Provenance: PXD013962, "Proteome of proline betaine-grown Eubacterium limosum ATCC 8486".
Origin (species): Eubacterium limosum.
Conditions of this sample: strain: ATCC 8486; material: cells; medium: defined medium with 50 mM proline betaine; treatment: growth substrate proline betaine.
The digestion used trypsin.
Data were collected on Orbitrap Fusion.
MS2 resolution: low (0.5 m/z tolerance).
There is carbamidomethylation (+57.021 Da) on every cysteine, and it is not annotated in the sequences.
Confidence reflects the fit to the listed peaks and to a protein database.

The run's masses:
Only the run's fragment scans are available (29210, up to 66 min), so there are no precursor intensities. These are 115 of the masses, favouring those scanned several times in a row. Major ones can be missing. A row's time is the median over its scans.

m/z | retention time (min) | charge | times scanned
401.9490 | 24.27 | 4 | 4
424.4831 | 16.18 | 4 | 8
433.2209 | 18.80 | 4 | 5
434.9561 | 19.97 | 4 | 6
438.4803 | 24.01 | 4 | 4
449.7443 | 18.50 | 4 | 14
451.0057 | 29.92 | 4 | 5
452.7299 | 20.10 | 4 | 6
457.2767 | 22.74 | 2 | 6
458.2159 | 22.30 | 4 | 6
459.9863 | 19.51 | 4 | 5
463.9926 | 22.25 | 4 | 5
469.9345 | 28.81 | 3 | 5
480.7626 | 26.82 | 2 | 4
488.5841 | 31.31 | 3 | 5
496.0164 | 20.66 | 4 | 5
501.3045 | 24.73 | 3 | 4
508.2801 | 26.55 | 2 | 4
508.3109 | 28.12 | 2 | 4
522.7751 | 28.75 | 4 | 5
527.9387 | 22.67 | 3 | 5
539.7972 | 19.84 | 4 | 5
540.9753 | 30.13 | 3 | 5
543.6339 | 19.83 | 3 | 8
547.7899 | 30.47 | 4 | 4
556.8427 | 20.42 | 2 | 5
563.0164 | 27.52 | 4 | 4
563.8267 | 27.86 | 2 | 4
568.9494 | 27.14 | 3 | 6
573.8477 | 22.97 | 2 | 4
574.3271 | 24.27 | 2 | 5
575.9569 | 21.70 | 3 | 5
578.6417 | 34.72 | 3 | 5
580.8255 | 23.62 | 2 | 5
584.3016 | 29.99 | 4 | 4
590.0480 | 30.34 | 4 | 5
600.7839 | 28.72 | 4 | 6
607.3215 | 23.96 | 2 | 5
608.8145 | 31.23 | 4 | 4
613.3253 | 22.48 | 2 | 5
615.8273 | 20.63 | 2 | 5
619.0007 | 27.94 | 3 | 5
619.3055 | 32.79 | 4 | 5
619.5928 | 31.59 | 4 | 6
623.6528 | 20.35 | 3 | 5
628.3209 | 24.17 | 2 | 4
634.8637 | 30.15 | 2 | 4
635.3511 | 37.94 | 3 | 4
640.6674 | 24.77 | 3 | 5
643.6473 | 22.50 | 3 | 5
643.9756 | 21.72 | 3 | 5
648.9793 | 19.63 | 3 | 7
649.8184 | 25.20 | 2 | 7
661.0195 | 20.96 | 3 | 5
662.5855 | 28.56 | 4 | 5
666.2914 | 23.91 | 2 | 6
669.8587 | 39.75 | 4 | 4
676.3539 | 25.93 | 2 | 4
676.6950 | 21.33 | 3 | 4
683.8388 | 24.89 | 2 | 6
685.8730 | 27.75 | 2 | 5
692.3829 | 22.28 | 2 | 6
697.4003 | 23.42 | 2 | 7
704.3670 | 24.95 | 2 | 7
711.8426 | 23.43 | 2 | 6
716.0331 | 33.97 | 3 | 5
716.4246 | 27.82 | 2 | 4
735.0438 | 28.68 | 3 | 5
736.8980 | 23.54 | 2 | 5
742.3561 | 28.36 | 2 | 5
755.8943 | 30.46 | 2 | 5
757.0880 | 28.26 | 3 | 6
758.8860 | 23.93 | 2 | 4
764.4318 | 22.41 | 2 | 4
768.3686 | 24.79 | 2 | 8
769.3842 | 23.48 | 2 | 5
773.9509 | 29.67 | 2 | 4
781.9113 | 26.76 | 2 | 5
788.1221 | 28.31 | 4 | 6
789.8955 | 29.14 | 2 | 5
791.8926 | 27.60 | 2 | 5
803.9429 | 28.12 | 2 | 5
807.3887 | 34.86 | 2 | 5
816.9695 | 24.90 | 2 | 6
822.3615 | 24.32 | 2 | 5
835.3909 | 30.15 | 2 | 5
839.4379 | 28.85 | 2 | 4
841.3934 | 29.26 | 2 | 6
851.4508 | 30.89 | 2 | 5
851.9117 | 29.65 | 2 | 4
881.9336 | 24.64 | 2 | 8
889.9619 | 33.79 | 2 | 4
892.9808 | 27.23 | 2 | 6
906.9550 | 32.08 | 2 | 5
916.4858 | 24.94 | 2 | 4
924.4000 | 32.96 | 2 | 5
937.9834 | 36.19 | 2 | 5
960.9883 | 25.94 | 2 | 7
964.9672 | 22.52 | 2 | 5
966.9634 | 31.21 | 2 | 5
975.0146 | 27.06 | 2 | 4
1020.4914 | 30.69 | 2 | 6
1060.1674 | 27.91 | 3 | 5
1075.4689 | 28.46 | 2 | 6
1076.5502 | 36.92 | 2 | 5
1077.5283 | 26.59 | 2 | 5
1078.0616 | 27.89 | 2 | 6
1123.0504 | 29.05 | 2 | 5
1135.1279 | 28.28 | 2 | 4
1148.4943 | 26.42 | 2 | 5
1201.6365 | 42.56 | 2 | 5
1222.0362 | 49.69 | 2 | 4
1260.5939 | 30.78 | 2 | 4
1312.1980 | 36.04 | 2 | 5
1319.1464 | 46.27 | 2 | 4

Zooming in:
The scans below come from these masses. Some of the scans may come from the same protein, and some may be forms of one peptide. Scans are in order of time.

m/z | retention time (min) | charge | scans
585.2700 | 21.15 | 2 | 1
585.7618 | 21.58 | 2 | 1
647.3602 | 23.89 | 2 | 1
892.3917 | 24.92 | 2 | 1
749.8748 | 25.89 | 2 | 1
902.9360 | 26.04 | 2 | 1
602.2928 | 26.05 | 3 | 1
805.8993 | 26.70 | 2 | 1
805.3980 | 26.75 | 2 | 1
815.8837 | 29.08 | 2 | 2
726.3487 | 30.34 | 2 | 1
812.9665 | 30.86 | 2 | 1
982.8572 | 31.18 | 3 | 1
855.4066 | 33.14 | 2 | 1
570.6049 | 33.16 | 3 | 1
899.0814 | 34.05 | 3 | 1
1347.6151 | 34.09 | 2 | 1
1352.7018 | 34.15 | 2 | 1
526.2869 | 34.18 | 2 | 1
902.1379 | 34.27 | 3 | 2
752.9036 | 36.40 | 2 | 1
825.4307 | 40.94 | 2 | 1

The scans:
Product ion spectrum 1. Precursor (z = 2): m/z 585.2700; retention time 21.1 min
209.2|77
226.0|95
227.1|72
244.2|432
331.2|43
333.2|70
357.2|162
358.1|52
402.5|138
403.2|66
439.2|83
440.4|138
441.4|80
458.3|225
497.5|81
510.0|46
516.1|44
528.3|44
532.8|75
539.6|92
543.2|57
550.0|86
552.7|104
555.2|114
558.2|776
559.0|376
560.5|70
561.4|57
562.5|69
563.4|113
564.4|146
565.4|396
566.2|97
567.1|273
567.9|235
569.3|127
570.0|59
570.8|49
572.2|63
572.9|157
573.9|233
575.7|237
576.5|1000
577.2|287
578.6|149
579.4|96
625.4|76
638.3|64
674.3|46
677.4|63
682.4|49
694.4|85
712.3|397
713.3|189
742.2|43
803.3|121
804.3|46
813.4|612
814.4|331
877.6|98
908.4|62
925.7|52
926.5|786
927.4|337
Top candidate: DQLTSEYGEK - 99%
From: Putative host cell surface-exposed lipoprotein Ltp-like HTH region domain-containing protein (B2M23_00190, A0AAC9W1L5)
Annotation: b2 = 244.2 | y3 = 333.2 | b3 = 357.2 | b3 M+1 = 358.1 | b4 = 458.3 | b5-NH3 = 528.3 | precursor-H2O++ = 576.5 | y5 = 625.4 | b6 = 674.3 | y6 = 712.3 | y6 M+1 = 713.3 | y7 = 813.4 | y7 M+1 = 814.4 | y8-H2O = 908.4 | y8 = 926.5 | y8 M+1 = 927.4

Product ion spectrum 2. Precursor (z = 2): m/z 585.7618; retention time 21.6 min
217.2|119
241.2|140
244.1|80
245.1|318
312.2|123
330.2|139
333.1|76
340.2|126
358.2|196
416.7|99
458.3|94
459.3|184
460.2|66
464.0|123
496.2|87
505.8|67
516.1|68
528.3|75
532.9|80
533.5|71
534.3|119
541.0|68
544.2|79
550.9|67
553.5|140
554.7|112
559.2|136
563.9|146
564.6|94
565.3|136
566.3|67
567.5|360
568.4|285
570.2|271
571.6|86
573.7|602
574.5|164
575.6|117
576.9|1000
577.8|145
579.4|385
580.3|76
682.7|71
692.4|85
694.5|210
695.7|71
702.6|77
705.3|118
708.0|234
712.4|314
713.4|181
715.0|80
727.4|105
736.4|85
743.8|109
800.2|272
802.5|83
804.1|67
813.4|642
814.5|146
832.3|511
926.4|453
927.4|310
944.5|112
Against scan 1, this peptide measures about 0.98 Da heavier. Recurring here: that scan's y3, y6, y7 and y8.
Top candidate: DQ[Deamidated]LTSEYGEK - 95%
From: Putative host cell surface-exposed lipoprotein Ltp-like HTH region domain-containing protein (B2M23_00190, A0AAC9W1L5)
Annotation: a2 = 217.2 | b2 = 245.1 | a3 = 330.2 | y3 = 333.1 | b3-H2O = 340.2 | b3 = 358.2 | b4 = 459.3 | b4 M+1 = 460.2 | y8++ = 464.0 | y4 = 496.2 | precursor-H2O++ = 576.9 | y6 = 712.4 | y6 M+1 = 713.4 | y7 = 813.4 | y7 M+1 = 814.5 | y8 = 926.4 | y8 M+1 = 927.4

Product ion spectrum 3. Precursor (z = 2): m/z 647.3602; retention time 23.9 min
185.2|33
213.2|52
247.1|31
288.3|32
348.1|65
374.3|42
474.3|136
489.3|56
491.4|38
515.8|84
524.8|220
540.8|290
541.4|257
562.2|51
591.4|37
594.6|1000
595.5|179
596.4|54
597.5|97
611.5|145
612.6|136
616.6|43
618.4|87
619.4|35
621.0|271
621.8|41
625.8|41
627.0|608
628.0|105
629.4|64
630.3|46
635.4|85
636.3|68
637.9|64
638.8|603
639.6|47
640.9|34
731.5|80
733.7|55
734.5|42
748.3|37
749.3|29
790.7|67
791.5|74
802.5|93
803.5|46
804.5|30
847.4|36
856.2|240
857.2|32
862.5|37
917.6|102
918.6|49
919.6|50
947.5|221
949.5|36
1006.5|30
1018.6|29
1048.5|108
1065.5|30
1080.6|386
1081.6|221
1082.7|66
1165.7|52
Top candidate: VIYDAIEDVKK via the M+1 peak - 99%
From: Translation initiation factor IF-2 (infB, A0ABT5UM31)
Annotation: a2 = 185.2 | b2 = 213.2 | y3 = 374.3 | b4-NH3 = 474.3 | y4 = 489.3 | b4 = 491.4 | y9++ = 540.8 | b5 = 562.2 | y10++ = 597.5 | y5 = 618.4 | y5 M+1 = 619.4 | precursor-H2O++ = 637.9 | precursor-NH3++ = 638.8 | y6 = 731.5 | y7 = 802.5 | y7 M+1 = 803.5 | b7 = 804.5 | y8 = 917.6 | y8 M+1 = 918.6 | b8 = 919.6 | b9 = 1018.6 | y9 = 1080.6 | y9 M+1 = 1081.6

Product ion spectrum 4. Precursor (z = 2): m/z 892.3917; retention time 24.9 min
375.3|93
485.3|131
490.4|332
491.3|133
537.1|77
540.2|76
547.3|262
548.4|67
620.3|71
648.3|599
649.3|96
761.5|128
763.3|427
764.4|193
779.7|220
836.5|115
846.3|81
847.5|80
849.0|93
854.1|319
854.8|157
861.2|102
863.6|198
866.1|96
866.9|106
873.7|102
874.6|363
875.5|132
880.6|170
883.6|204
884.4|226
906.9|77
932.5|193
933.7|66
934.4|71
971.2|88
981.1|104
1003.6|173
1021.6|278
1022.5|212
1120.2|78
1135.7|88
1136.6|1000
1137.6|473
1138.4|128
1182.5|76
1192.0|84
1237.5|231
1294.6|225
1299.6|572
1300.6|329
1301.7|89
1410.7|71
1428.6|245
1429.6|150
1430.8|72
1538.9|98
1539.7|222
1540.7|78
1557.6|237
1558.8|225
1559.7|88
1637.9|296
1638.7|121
Top candidate: ILEEYDEEDTGN[Deamidated]EVK - 98%
From: Translation initiation factor IF-2 (infB, A0ABT5UM31)
Annotation: y3 = 375.3 | b4 = 485.3 | y4 = 490.4 | y4 M+1 = 491.3 | y5 = 547.3 | y5 M+1 = 548.4 | a5 = 620.3 | y6 or b5 = 648.3 | y7 or b6 = 763.3 | precursor-H2O++ = 883.6 | b8-H2O or y9-H2O = 1003.6 | b8 or y9 = 1021.6 | y10 = 1136.6 | y10 M+1 = 1137.6 | b10 = 1237.5 | b11 = 1294.6 | y11 = 1299.6 | y11 M+1 = 1300.6 | y12-H2O = 1410.7 | y12 = 1428.6 | y12 M+1 = 1429.6 | y13-H2O = 1539.7 | y13 = 1557.6 | y13 M+1 = 1558.8 | b14 = 1637.9 | b14 M+1 = 1638.7

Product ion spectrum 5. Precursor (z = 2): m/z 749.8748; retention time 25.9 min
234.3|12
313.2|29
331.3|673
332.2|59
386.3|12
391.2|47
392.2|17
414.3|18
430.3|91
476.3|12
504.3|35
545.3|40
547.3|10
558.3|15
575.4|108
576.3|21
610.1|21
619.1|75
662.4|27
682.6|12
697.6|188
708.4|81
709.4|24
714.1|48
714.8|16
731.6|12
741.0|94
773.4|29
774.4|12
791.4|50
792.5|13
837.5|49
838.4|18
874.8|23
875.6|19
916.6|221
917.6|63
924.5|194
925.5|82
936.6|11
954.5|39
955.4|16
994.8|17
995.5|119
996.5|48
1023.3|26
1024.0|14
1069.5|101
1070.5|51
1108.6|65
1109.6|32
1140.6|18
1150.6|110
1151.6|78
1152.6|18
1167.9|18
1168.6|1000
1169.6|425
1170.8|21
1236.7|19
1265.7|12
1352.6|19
Top candidate: VYQLASEYDVPSK - 99%
From: Translation initiation factor IF-2 (infB, A0ABT5UM31)
Annotation: y3-H2O = 313.2 | y3 = 331.3 | b3 = 391.2 | b3 M+1 = 392.2 | y4 = 430.3 | b4 = 504.3 | y5 = 545.3 | b5-NH3 = 558.3 | b5 = 575.4 | b5 M+1 = 576.3 | y11++ = 619.1 | b6 = 662.4 | y6 = 708.4 | y6 M+1 = 709.4 | precursor-H2O++ = 741.0 | b7-H2O = 773.4 | b7 = 791.4 | b7 M+1 = 792.5 | y7 = 837.5 | y7 M+1 = 838.4 | y8 = 924.5 | y8 M+1 = 925.5 | b8 = 954.5 | b8 M+1 = 955.4 | y9 = 995.5 | y9 M+1 = 996.5 | b9 = 1069.5 | b9 M+1 = 1070.5 | y10 = 1108.6 | y10 M+1 = 1109.6 | b10-H2O = 1150.6 | b10 = 1168.6 | b10 M+1 = 1169.6 | b11 = 1265.7

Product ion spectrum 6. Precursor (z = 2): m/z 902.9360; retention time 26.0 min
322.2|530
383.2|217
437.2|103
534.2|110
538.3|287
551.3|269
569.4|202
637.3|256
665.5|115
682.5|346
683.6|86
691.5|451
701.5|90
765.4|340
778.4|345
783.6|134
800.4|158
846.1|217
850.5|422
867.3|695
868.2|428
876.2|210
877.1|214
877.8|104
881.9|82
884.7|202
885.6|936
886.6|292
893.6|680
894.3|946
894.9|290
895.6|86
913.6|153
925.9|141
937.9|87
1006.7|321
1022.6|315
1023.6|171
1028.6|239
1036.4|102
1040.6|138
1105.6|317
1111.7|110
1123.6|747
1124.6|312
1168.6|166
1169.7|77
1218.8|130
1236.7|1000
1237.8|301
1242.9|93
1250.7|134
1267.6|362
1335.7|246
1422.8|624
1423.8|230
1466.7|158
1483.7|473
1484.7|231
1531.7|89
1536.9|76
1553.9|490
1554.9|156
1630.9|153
Top candidate: NHMSVLTEQQVTDFR - 99%
From: Translation initiation factor IF-2 (infB, A0ABT5UM31)
Annotation: y2 = 322.2 | b3 = 383.2 | y3 = 437.2 | y4 = 538.3 | b5-H2O = 551.3 | b5 = 569.4 | y5 = 637.3 | b6-NH3 = 665.5 | b6 = 682.5 | b6 M+1 = 683.6 | y6 = 765.4 | y14++ = 846.1 | y7 = 893.6 | precursor-H2O++ = 894.3 | y8 = 1022.6 | y8 M+1 = 1023.6 | b9 = 1040.6 | y9 = 1123.6 | y9 M+1 = 1124.6 | b10 = 1168.6 | b10 M+1 = 1169.7 | y10-H2O = 1218.8 | y10 = 1236.7 | y10 M+1 = 1237.8 | b11-NH3 = 1250.7 | b11 = 1267.6 | y11 = 1335.7 | y12 = 1422.8 | y12 M+1 = 1423.8 | b13-NH3 = 1466.7 | b13 = 1483.7 | b13 M+1 = 1484.7 | y13-NH3 = 1536.9 | y13 = 1553.9 | y13 M+1 = 1554.9 | b14 = 1630.9

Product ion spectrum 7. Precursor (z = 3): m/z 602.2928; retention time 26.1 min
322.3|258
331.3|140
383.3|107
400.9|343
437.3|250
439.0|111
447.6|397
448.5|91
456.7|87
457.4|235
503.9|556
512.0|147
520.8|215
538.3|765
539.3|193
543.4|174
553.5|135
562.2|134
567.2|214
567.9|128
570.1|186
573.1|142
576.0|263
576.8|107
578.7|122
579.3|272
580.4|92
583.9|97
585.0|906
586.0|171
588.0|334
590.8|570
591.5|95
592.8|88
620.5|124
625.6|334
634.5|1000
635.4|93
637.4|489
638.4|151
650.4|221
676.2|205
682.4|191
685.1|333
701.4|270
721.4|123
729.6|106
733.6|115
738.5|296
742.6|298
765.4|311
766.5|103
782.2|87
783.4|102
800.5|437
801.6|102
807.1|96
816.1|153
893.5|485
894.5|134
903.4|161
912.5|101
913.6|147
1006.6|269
The same neutral mass as scan 6, at another charge and at about the same time. Recurring here: that scan's b6, y2, y3, y4, y5, y6 and y7.
Top candidate: NHMSVLTEQQVTDFR - 99%
From: Translation initiation factor IF-2 (infB, A0ABT5UM31)
Annotation: y2 = 322.3 | y3 = 437.3 | y7++ = 447.6 | b8++ = 456.7 | y8++ or b9-H2O++ = 512.0 | b9++ = 520.8 | y4 = 538.3 | y4 M+1 = 539.3 | b10++ = 585.0 | b11-H2O++ = 625.6 | b11++ = 634.5 | y5 = 637.4 | y5 M+1 = 638.4 | b6 = 682.4 | b12++ = 685.1 | b13++ = 742.6 | y6 = 765.4 | y6 M+1 = 766.5 | b7 = 783.4 | b14++ = 816.1 | y7 = 893.5 | b8 = 912.5

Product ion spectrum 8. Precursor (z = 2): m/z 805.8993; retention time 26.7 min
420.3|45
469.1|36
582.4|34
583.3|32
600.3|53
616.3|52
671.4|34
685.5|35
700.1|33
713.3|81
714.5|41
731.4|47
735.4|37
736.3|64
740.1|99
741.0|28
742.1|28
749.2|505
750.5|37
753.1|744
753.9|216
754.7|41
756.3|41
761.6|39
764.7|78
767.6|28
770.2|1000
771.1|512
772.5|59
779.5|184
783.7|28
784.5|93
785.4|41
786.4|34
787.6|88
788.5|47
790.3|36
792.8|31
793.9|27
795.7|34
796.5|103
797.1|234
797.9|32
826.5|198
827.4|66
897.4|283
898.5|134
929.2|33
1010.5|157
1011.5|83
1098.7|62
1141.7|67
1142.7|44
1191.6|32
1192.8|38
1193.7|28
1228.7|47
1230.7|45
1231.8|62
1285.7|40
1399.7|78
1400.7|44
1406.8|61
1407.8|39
Top candidate: IPNGSMIAGSYVTDGK via the M+1 peak - 99%
From: Translation initiation factor IF-2 (infB, A0ABT5UM31)
Annotation: y4 = 420.3 | b6-H2O = 582.4 | b6 = 600.3 | a7 = 685.5 | b7 = 713.3 | b7 M+1 = 714.5 | y15-H2O++ = 740.1 | y15++ = 749.2 | b8-NH3 = 767.6 | b8 = 784.5 | b8 M+1 = 785.4 | precursor-H2O++ = 796.5 | y8 = 826.5 | y8 M+1 = 827.4 | y9 = 897.4 | y9 M+1 = 898.5 | y10 = 1010.5 | y10 M+1 = 1011.5 | y11 = 1141.7 | y11 M+1 = 1142.7 | y12 = 1228.7 | y13 = 1285.7 | y14 = 1399.7 | y14 M+1 = 1400.7 | b14 = 1406.8 | b14 M+1 = 1407.8

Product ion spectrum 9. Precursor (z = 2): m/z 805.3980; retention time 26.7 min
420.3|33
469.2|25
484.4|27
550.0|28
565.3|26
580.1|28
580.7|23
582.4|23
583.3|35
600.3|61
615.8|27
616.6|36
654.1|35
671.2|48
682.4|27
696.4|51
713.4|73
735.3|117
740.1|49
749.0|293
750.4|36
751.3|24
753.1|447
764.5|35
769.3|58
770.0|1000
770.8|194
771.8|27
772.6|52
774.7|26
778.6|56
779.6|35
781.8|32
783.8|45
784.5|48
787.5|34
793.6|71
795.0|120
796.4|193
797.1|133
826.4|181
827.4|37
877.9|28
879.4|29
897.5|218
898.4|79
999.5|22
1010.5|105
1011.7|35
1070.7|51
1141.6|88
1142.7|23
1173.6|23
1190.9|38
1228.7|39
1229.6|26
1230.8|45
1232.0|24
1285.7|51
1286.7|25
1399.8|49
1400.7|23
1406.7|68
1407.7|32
Top candidate: IPNGSMIAGSYVTDGK - 99%
From: Translation initiation factor IF-2 (infB, A0ABT5UM31)
Annotation: y4 = 420.3 | b5 = 469.2 | b6-H2O = 582.4 | b6-NH3 = 583.3 | b6 = 600.3 | y6 = 682.4 | b7-NH3 = 696.4 | b7 = 713.4 | y15++ = 749.0 | y7 = 769.3 | b8 = 784.5 | precursor-H2O++ = 796.4 | y8 = 826.4 | y8 M+1 = 827.4 | y9-H2O = 879.4 | y9 = 897.5 | y9 M+1 = 898.4 | y10 = 1010.5 | y10 M+1 = 1011.7 | y11 = 1141.6 | y11 M+1 = 1142.7 | b12-NH3 = 1173.6 | y12 = 1228.7 | y12 M+1 = 1229.6 | y13 = 1285.7 | y13 M+1 = 1286.7 | b14 = 1406.7 | b14 M+1 = 1407.7

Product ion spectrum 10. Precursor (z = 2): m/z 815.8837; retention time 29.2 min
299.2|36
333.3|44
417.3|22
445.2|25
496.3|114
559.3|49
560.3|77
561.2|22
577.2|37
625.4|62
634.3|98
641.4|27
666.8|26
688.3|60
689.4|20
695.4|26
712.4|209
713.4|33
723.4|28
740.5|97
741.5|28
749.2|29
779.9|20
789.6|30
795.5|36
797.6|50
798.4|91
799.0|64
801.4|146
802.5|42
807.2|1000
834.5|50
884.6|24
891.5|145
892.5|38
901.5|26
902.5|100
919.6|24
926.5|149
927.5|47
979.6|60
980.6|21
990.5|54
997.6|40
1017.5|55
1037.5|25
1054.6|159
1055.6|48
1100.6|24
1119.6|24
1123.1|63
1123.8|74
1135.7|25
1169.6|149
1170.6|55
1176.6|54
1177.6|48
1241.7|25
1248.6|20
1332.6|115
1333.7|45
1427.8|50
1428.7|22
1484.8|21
Relative to scan 1, the neutral mass is about 461.23 Da heavier. Shared peaks include that scan's y3, y5, y6 and y8. Moved by the same mass: scan 1's b4 to 919.6 (b8 here), b6 to 1135.7 (b10 here).
Top candidate: QGLYDQLTSEYGEK - 99%
From: Putative host cell surface-exposed lipoprotein Ltp-like HTH region domain-containing protein (B2M23_00190, A0AAC9W1L5)
Annotation: b3 = 299.2 | y3 = 333.3 | b4-NH3 = 445.2 | y4 = 496.3 | b5-H2O = 559.3 | b5-NH3 = 560.3 | b5-NH3 M+1 = 561.2 | b5 = 577.2 | y5 = 625.4 | b6-NH3 = 688.3 | b6-NH3 M+1 = 689.4 | y6-NH3 = 695.4 | y6 = 712.4 | y6 M+1 = 713.4 | y12++ = 723.4 | y7-H2O = 795.5 | b7-NH3 = 801.4 | b7-NH3 M+1 = 802.5 | precursor-H2O++ = 807.2 | a8 = 891.5 | b8-H2O = 901.5 | b8-NH3 = 902.5 | b8 = 919.6 | y8 = 926.5 | y8 M+1 = 927.5 | y9-NH3 = 1037.5 | y9 = 1054.6 | y9 M+1 = 1055.6 | b10 = 1135.7 | y10 = 1169.6 | y10 M+1 = 1170.6 | y11 = 1332.6 | y11 M+1 = 1333.7 | y12-H2O = 1427.8

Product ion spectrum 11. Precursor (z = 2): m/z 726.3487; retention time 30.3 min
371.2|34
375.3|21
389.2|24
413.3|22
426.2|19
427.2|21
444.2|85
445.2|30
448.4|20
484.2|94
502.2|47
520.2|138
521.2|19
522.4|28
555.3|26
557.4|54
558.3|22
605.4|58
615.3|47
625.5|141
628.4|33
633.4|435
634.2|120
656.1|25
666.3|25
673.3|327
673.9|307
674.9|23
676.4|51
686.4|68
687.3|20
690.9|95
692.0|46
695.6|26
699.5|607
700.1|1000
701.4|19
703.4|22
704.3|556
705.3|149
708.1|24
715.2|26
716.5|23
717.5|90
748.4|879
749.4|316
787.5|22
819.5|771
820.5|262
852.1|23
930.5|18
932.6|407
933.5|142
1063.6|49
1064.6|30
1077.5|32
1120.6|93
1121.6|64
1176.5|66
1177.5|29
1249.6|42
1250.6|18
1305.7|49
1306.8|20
Top candidate: AMEGMLAPEFVEK - 99%
From: Translation initiation factor IF-2 (infB, A0ABT5UM31)
Annotation: b4-H2O = 371.2 | y3 = 375.3 | b4 = 389.2 | b5-H2O = 502.2 | b5 = 520.2 | b5 M+1 = 521.2 | y4 = 522.4 | a6 = 605.4 | b6-H2O = 615.3 | y11++ = 625.5 | b6 = 633.4 | b6 M+1 = 634.2 | a7 = 676.4 | b7-H2O = 686.4 | y12++ = 690.9 | b7 = 704.3 | b7 M+1 = 705.3 | precursor-H2O++ = 717.5 | y6 = 748.4 | y6 M+1 = 749.4 | y7 = 819.5 | y7 M+1 = 820.5 | b9 = 930.5 | y8 = 932.6 | y8 M+1 = 933.5 | y9 = 1063.6 | y9 M+1 = 1064.6 | b10 = 1077.5 | y10 = 1120.6 | y10 M+1 = 1121.6 | b11 = 1176.5 | b11 M+1 = 1177.5 | y11 = 1249.6 | y11 M+1 = 1250.6 | b12 = 1305.7 | b12 M+1 = 1306.8

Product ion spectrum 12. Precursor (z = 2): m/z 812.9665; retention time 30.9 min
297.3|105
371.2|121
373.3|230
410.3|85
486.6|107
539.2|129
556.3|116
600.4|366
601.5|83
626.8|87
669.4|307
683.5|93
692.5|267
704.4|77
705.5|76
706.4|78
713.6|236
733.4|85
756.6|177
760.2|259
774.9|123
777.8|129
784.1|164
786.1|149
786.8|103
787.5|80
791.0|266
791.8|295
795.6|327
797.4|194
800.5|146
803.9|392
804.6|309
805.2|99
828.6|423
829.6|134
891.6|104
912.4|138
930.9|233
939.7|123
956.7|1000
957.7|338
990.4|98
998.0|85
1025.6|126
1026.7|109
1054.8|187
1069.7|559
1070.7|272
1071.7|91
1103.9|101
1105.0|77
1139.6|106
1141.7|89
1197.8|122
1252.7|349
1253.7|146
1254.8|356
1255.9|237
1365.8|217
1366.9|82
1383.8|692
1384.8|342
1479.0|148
Top candidate: IQEGQIQDINIIIK - 99%
From: Translation initiation factor IF-2 (infB, A0ABT5UM31)
Annotation: b3 = 371.2 | y3 = 373.3 | b4-H2O = 410.3 | b5-NH3 = 539.2 | b5 = 556.3 | y5 = 600.4 | y5 M+1 = 601.5 | b6 = 669.4 | y12++ = 692.5 | y6 = 713.6 | y13++ = 756.6 | b7 = 797.4 | precursor-H2O++ = 803.9 | y7 = 828.6 | y7 M+1 = 829.6 | b8 = 912.4 | y8 = 956.7 | y8 M+1 = 957.7 | b9 = 1025.6 | y9 = 1069.7 | y9 M+1 = 1070.7 | b10 = 1139.6 | y10 = 1197.8 | b11 = 1252.7 | b11 M+1 = 1253.7 | y11 = 1254.8 | y11 M+1 = 1255.9 | b12 = 1365.8 | b12 M+1 = 1366.9 | y12 = 1383.8 | y12 M+1 = 1384.8 | b13 = 1479.0

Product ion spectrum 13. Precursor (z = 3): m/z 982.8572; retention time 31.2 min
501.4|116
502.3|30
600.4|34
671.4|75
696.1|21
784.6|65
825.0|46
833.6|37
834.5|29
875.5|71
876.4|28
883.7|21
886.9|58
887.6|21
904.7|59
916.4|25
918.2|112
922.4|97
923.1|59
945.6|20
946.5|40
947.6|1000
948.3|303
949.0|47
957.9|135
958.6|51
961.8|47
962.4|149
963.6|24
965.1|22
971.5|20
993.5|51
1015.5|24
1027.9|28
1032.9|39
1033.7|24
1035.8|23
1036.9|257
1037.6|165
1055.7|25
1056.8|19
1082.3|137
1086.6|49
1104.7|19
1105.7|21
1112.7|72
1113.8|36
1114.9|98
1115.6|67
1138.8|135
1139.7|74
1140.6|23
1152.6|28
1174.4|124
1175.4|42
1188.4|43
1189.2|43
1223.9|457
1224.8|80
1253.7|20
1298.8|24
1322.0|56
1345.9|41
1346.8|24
Top candidate: VKQELTEHNLVVEEWGGDVIAVPVSAK - 90%
From: Translation initiation factor IF-2 (infB, A0ABT5UM31)
Annotation: y5 = 501.4 | y5 M+1 = 502.3 | y6 = 600.4 | y7 = 671.4 | y8 = 784.6 | b14++ = 825.0 | y9 = 883.7 | b15++ = 918.2 | b16++ = 946.5 | b8-H2O = 947.6 | y11-H2O = 1037.6 | y11 = 1055.7 | y11 M+1 = 1056.8 | b19++ = 1082.3 | y12 = 1112.7 | y12 M+1 = 1113.8 | b20++ = 1138.8 | b21++ = 1174.4 | b22++ = 1223.9 | y13 = 1298.8

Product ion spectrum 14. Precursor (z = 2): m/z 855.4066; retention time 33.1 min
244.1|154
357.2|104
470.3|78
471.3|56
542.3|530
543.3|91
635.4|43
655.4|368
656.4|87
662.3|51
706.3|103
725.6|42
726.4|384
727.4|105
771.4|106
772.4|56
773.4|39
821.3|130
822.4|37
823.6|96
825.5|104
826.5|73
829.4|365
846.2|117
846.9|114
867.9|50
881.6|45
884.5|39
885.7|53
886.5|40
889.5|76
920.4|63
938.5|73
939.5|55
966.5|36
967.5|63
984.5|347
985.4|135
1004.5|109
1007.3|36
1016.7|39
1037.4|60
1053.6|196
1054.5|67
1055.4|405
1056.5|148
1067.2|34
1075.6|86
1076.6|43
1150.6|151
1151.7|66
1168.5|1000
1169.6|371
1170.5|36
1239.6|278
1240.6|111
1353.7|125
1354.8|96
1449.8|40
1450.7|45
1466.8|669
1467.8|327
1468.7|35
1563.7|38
Top candidate: FTQEEADYAIANLPQ - 99%
From: Putative host cell surface-exposed lipoprotein Ltp-like HTH region domain-containing protein (B2M23_00190, A0AAC9W1L5)
Annotation: y2 = 244.1 | y3 = 357.2 | y4 = 471.3 | y5 = 542.3 | y5 M+1 = 543.3 | b5 = 635.4 | y6 = 655.4 | y6 M+1 = 656.4 | b6 = 706.3 | y7 = 726.4 | y7 M+1 = 727.4 | b7 = 821.3 | b7 M+1 = 822.4 | precursor-H2O++ = 846.2 | y8 = 889.5 | b8-H2O = 966.5 | b8-NH3 = 967.5 | b8 = 984.5 | b8 M+1 = 985.4 | y9 = 1004.5 | b9-H2O = 1037.4 | b9 = 1055.4 | b9 M+1 = 1056.5 | y10 = 1075.6 | y10 M+1 = 1076.6 | b10-H2O = 1150.6 | b10-H2O M+1 = 1151.7 | b10 = 1168.5 | b10 M+1 = 1169.6 | b11 = 1239.6 | b11 M+1 = 1240.6 | b12 = 1353.7 | b12 M+1 = 1354.8 | b13-NH3 = 1449.8 | b13-NH3 M+1 = 1450.7 | b13 = 1466.8 | b13 M+1 = 1467.8 | b14 = 1563.7

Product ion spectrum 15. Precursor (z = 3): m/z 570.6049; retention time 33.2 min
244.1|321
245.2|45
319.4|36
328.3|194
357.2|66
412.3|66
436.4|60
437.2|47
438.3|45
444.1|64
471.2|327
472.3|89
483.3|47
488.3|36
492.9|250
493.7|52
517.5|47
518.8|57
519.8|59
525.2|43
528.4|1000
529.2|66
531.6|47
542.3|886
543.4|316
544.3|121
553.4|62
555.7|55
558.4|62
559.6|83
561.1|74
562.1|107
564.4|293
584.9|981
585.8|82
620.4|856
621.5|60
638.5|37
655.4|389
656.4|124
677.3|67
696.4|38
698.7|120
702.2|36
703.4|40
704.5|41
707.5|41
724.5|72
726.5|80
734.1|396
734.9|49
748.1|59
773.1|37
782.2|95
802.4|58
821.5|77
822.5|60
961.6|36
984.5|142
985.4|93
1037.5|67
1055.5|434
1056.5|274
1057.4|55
The same neutral mass as scan 14, in a different charge state and at about the same time. The peaks in common include scan 14's b8, b9, y2, y3, y4, y5, y6 and y7.
Top candidate: FTQEEADYAIANLPQ - 99%
From: Putative host cell surface-exposed lipoprotein Ltp-like HTH region domain-containing protein (B2M23_00190, A0AAC9W1L5)
Annotation: y2 = 244.1 | y3 = 357.2 | y4 = 471.2 | y4 M+1 = 472.3 | b8++ = 492.9 | b9++ = 528.4 | y5 = 542.3 | y5 M+1 = 543.4 | b10++ = 584.9 | b11++ = 620.4 | y6 = 655.4 | y6 M+1 = 656.4 | b12++ = 677.3 | y7 = 726.5 | b13++ = 734.1 | b8 = 984.5 | b8 M+1 = 985.4 | b9-H2O = 1037.5 | b9 = 1055.5 | b9 M+1 = 1056.5

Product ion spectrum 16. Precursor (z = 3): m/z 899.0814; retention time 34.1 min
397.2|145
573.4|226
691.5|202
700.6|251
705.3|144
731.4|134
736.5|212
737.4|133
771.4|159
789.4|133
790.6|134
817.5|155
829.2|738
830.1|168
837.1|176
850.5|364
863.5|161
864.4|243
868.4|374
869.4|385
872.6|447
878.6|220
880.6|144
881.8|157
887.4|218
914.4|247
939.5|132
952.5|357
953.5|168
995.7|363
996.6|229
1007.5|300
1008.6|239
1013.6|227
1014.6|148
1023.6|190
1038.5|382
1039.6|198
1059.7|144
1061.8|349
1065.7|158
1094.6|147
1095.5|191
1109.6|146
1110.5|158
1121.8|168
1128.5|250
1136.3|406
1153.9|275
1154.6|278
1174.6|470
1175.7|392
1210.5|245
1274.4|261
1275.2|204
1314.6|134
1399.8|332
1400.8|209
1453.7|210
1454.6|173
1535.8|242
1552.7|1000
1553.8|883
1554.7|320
Top candidate: FSAEAAQYAVDNLDADYNYNALQK via the M+1 peak - 90%; alternatively FSAEAAQYAVDN[Deamidated]LDADYNYNALQK - 10%
A deamidated peptide is hard to tell from a heavier isotope of the unmodified one.
From: Putative host cell surface-exposed lipoprotein Ltp-like HTH region domain-containing protein (B2M23_00190, A0AAC9W1L5)
Annotation under the best match: y5 = 573.4 | b7 = 705.3 | y6 = 736.5 | y6 M+1 = 737.4 | y13++ = 771.4 | y14++ = 829.2 | y7 = 850.5 | b8 = 868.4 | y15-H2O++ = 869.4 | y15++ = 878.6 | b9 = 939.5 | y17++ = 995.7 | y8 = 1013.6 | y8 M+1 = 1014.6 | b10 = 1038.5 | b10 M+1 = 1039.6 | y18++ = 1059.7 | b19++ = 1061.8 | y19++ = 1095.5 | b20-H2O++ = 1109.6 | y9-H2O = 1110.5 | y9 = 1128.5 | b21++ = 1153.9 | b22++ = 1210.5 | y11 = 1314.6

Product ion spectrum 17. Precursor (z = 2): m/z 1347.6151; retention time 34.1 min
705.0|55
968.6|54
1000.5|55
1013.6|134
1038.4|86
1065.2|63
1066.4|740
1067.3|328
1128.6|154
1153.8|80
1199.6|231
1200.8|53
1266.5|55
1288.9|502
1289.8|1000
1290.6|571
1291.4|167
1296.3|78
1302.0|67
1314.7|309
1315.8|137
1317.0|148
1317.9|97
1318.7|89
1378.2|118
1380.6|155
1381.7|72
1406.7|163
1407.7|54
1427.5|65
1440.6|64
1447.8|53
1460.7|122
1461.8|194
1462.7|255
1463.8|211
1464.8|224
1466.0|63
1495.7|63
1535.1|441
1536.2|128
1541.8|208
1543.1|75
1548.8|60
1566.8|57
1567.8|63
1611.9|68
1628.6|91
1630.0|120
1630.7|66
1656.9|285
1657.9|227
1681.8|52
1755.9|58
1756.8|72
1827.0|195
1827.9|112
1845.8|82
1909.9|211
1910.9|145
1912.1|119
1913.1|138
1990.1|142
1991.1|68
Top candidate: FSAEAAQYAVDNLDADYNYNALQK - 90%
From: Putative host cell surface-exposed lipoprotein Ltp-like HTH region domain-containing protein (B2M23_00190, A0AAC9W1L5)
Annotation: y8 = 1013.6 | b10 = 1038.4 | y9 = 1128.6 | b11 = 1153.8 | y10 = 1199.6 | y10 M+1 = 1200.8 | y11 = 1314.7 | y11 M+1 = 1315.8 | b13 = 1380.6 | b13 M+1 = 1381.7 | b14 = 1495.7 | y13 = 1541.8 | b15-H2O = 1548.8 | b15 = 1566.8 | b15 M+1 = 1567.8 | y14 = 1656.9 | y14 M+1 = 1657.9 | b16 = 1681.8 | y15 = 1755.9 | y15 M+1 = 1756.8 | y16 = 1827.0 | y16 M+1 = 1827.9 | y17 = 1990.1 | y17 M+1 = 1991.1

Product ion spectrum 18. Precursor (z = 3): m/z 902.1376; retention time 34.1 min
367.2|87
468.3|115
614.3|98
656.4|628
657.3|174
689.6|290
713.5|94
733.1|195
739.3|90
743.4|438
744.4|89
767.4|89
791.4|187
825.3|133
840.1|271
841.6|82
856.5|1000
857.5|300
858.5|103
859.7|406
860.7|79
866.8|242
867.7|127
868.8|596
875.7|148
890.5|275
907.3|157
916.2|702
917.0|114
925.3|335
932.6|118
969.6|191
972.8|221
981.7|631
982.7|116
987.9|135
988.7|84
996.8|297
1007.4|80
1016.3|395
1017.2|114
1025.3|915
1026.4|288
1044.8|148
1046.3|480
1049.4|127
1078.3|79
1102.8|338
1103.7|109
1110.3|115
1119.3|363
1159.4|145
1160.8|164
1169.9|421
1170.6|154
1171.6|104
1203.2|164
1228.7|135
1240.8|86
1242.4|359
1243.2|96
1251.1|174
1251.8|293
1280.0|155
Top candidate: GATASLLVQQGTLHVGDSIISGMTYGK - 99%
From: Translation initiation factor IF-2 (infB, A0ABT5UM31)
Annotation: y3 = 367.2 | y4 = 468.3 | b7 = 614.3 | y6 = 656.4 | y6 M+1 = 657.3 | b14++ = 689.6 | b8 = 713.5 | y14++ = 733.1 | b15++ = 739.3 | y7 = 743.4 | y7 M+1 = 744.4 | b16++ or y22-H2O+++ = 767.4 | b17++ = 825.3 | y16++ = 840.1 | b9 = 841.6 | y8 = 856.5 | y8 M+1 = 857.5 | y17++ or b18++ = 868.8 | b19-H2O++ = 916.2 | b19++ = 925.3 | y18++ = 932.6 | y9 or b10 = 969.6 | b20-H2O++ = 972.8 | b20++ = 981.7 | y19++ = 996.8 | b21-H2O++ = 1016.3 | b21++ = 1025.3 | b22-H2O++ = 1044.8 | y20++ = 1046.3 | y21++ = 1102.8 | b23-H2O++ = 1110.3 | b23++ = 1119.3 | y22++ = 1159.4 | b24-H2O++ = 1160.8 | b24++ = 1169.9 | y12 = 1228.7 | b13 = 1240.8 | b25-H2O++ = 1242.4 | b25++ = 1251.1 | b26++ or y25-H2O++ = 1280.0

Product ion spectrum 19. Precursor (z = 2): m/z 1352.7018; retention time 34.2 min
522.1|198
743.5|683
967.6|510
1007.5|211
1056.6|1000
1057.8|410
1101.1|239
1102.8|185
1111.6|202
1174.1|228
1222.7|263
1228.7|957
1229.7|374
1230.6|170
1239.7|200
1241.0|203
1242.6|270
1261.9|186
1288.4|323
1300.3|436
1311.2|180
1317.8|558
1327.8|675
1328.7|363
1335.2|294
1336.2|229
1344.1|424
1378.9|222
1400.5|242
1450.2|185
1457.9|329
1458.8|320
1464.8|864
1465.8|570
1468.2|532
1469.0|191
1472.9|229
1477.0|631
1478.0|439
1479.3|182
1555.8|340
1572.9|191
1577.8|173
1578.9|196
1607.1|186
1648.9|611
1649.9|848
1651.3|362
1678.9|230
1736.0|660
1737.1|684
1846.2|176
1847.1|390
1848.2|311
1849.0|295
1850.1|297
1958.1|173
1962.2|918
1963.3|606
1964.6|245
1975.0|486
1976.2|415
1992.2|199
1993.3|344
Same neutral mass as scan 18, in a different charge state and at about the same time. The peaks in common include that scan's y7, y12 and y21++.
Top candidate: GATASLLVQQGTLHVGDSIISGMTYGK - 90%
From: Translation initiation factor IF-2 (infB, A0ABT5UM31)
Annotation: y7 = 743.5 | y10 = 1056.6 | y10 M+1 = 1057.8 | y21++ = 1102.8 | y12 = 1228.7 | y12 M+1 = 1229.7 | y13 = 1327.8 | y13 M+1 = 1328.7 | precursor-H2O++ = 1344.1 | y14 = 1464.8 | y14 M+1 = 1465.8 | b15 = 1477.0 | b15 M+1 = 1478.0 | y15 = 1577.8 | y15 M+1 = 1578.9 | b17 = 1648.9 | y16 = 1678.9 | y17 = 1736.0 | y17 M+1 = 1737.1 | b20 = 1962.2 | b20 M+1 = 1963.3 | y19 = 1992.2

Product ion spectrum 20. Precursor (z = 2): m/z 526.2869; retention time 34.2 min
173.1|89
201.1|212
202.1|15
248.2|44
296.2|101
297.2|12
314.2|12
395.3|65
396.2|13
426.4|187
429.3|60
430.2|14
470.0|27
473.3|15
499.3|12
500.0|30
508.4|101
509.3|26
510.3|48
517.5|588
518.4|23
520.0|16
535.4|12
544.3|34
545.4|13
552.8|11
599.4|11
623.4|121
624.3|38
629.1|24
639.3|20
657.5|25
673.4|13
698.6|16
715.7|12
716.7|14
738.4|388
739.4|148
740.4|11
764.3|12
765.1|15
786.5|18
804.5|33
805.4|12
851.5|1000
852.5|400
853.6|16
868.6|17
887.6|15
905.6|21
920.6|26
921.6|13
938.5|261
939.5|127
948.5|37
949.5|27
Top candidate: LSLDDLFTK - 99%
From: Translation initiation factor IF-2 (infB, A0ABT5UM31)
Annotation: a2 = 173.1 | b2 = 201.1 | y2 = 248.2 | b3-H2O = 296.2 | y3 = 395.3 | y3 M+1 = 396.2 | y7++ = 426.4 | b4 = 429.3 | b4 M+1 = 430.2 | y8++ = 470.0 | y4 = 508.4 | y4 M+1 = 509.3 | precursor-H2O++ = 517.5 | b5 = 544.3 | b5 M+1 = 545.4 | y5 = 623.4 | y5 M+1 = 624.3 | b6 = 657.5 | y6 = 738.4 | y6 M+1 = 739.4 | b7 = 804.5 | b7 M+1 = 805.4 | y7 = 851.5 | y7 M+1 = 852.5 | b8 = 905.6 | y8-H2O = 920.6 | y8 = 938.5 | y8 M+1 = 939.5

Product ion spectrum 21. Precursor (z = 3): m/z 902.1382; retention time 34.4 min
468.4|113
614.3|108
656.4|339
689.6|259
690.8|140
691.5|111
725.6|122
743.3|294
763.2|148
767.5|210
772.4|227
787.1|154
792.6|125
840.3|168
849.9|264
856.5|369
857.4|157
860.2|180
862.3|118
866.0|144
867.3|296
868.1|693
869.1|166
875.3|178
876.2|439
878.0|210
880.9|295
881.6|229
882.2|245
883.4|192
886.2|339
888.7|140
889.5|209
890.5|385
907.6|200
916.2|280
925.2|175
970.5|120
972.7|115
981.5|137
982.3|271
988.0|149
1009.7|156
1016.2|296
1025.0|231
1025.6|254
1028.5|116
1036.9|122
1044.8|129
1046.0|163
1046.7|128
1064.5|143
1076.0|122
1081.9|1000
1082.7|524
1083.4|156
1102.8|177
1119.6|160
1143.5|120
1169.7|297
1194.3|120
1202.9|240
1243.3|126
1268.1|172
The same precursor as scan 18 and at about the same time. The peaks in common include that scan's b21++, b24++, y4, y6, y7, y8, y16++ and y21++.
Top candidate: GATASLLVQQGTLHVGDSIISGMTYGK - 90%
From: Translation initiation factor IF-2 (infB, A0ABT5UM31)
Annotation: y4 = 468.4 | b7 = 614.3 | y6 = 656.4 | b14++ = 689.6 | y7 = 743.3 | y16++ = 840.3 | y8 = 856.5 | y8 M+1 = 857.4 | y17++ or b18++ = 868.1 | b19++ = 925.2 | b21++ = 1025.0 | y21++ = 1102.8 | b24++ = 1169.7 | y23++ = 1202.9

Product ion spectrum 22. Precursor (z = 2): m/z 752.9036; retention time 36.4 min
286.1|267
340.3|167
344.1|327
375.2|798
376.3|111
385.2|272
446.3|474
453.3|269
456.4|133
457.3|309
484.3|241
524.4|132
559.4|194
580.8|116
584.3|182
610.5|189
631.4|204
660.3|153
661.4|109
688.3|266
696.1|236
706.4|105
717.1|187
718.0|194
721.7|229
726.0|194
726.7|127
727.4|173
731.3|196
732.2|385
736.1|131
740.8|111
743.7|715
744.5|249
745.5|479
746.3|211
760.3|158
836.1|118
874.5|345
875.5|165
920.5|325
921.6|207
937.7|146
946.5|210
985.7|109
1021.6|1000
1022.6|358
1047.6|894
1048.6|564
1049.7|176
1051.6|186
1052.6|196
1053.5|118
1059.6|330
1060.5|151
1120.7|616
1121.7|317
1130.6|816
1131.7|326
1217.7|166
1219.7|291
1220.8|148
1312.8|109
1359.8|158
Top candidate: DGIVVFEGEIASLR - 99%
From: Translation initiation factor IF-2 (infB, A0ABT5UM31)
Annotation: b3 = 286.1 | y3 = 375.2 | y3 M+1 = 376.3 | b4 = 385.2 | y4 = 446.3 | a5 = 456.4 | b5 = 484.3 | y5 = 559.4 | y11++ = 610.5 | b6 = 631.4 | y6 = 688.3 | precursor-H2O++ = 743.7 | y7 = 745.5 | y7 M+1 = 746.3 | b7 = 760.3 | y8 = 874.5 | y8 M+1 = 875.5 | b9 = 946.5 | y9 = 1021.6 | y9 M+1 = 1022.6 | b10 = 1059.6 | b10 M+1 = 1060.5 | y10 = 1120.7 | y10 M+1 = 1121.7 | b11 = 1130.6 | b11 M+1 = 1131.7 | b12 = 1217.7 | y11 = 1219.7 | y11 M+1 = 1220.8 | b13-H2O = 1312.8

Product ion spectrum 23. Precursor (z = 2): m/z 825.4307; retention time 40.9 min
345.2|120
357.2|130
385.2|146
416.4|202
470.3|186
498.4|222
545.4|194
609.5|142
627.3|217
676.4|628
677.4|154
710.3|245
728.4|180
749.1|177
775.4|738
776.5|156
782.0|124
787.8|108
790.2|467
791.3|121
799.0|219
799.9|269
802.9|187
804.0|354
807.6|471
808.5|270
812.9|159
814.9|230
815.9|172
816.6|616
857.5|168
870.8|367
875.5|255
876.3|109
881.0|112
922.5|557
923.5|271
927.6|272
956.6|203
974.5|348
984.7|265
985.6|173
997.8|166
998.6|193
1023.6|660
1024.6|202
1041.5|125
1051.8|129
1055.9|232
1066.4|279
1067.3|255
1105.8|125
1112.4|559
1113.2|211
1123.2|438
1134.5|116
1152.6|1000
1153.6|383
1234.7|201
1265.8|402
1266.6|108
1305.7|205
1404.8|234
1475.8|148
Top candidate: LGDVIETFVMEAVAR - 99%
From: Translation initiation factor IF-2 (infB, A0ABT5UM31)
Annotation: y3 = 345.2 | a4 = 357.2 | b4 = 385.2 | y4 = 416.4 | a5 = 470.3 | b5 = 498.4 | y5 = 545.4 | b6 = 627.3 | y6 = 676.4 | y6 M+1 = 677.4 | b7 = 728.4 | y7 = 775.4 | y7 M+1 = 776.5 | precursor-H2O++ = 816.6 | b8-H2O = 857.5 | b8 = 875.5 | y8 = 922.5 | y8 M+1 = 923.5 | b9-H2O = 956.6 | b9 = 974.5 | y9 = 1023.6 | y9 M+1 = 1024.6 | y10 = 1152.6 | y10 M+1 = 1153.6 | b11 = 1234.7 | y11 = 1265.8 | y11 M+1 = 1266.6 | b12 = 1305.7 | b13 = 1404.8 | b14 = 1475.8

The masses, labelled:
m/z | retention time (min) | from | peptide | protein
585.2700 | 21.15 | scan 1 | DQLTSEYGEK | Putative host cell surface-exposed lipoprotein Ltp-like HTH region domain-containing protein (A0AAC9W1L5)
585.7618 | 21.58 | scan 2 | DQ[Deamidated]LTSEYGEK | Putative host cell surface-exposed lipoprotein Ltp-like HTH region domain-containing protein (A0AAC9W1L5)
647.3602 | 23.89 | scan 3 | VIYDAIEDVKK via the M+1 peak | infB
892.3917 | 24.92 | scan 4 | ILEEYDEEDTGN[Deamidated]EVK | infB
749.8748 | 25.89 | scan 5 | VYQLASEYDVPSK | infB
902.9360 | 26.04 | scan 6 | NHMSVLTEQQVTDFR | infB
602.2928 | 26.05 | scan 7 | NHMSVLTEQQVTDFR | infB
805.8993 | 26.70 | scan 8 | IPNGSMIAGSYVTDGK via the M+1 peak | infB
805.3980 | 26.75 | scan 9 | IPNGSMIAGSYVTDGK | infB
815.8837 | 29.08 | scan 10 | QGLYDQLTSEYGEK | Putative host cell surface-exposed lipoprotein Ltp-like HTH region domain-containing protein (A0AAC9W1L5)
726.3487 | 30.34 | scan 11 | AMEGMLAPEFVEK | infB
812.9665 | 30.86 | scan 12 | IQEGQIQDINIIIK | infB
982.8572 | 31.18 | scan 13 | VKQELTEHNLVVEEWGGDVIAVPVSAK | infB
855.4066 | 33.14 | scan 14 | FTQEEADYAIANLPQ | Putative host cell surface-exposed lipoprotein Ltp-like HTH region domain-containing protein (A0AAC9W1L5)
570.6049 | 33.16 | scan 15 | FTQEEADYAIANLPQ | Putative host cell surface-exposed lipoprotein Ltp-like HTH region domain-containing protein (A0AAC9W1L5)
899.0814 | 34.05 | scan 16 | FSAEAAQYAVDNLDADYNYNALQK via the M+1 peak | Putative host cell surface-exposed lipoprotein Ltp-like HTH region domain-containing protein (A0AAC9W1L5)
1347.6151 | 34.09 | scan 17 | FSAEAAQYAVDNLDADYNYNALQK | Putative host cell surface-exposed lipoprotein Ltp-like HTH region domain-containing protein (A0AAC9W1L5)
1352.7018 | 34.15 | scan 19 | GATASLLVQQGTLHVGDSIISGMTYGK | infB
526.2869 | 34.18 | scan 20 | LSLDDLFTK | infB
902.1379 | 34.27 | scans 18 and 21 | GATASLLVQQGTLHVGDSIISGMTYGK | infB
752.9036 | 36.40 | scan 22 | DGIVVFEGEIASLR | infB
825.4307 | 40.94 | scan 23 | LGDVIETFVMEAVAR | infB

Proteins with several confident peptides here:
- Scans 1, 2, 10, 14, 15, 16 and 17: 4 peptides of Putative host cell surface-exposed lipoprotein Ltp-like HTH region domain-containing protein (B2M23_00190, A0AAC9W1L5). These scans cover residues 129-166 and 193-207 of its 207 residues.
- Scans 3, 4, 5, 6, 7, 8, 9, 11, 12, 13, 18, 19, 20, 21, 22 and 23: 12 peptides of Translation initiation factor IF-2 (infB, A0ABT5UM31). These scans cover residues 6-18, 33-47, 293-307, 428-454, 497-523, 589-611, 687-710, 723-738, 750-763 and 790-804 of its 806 residues.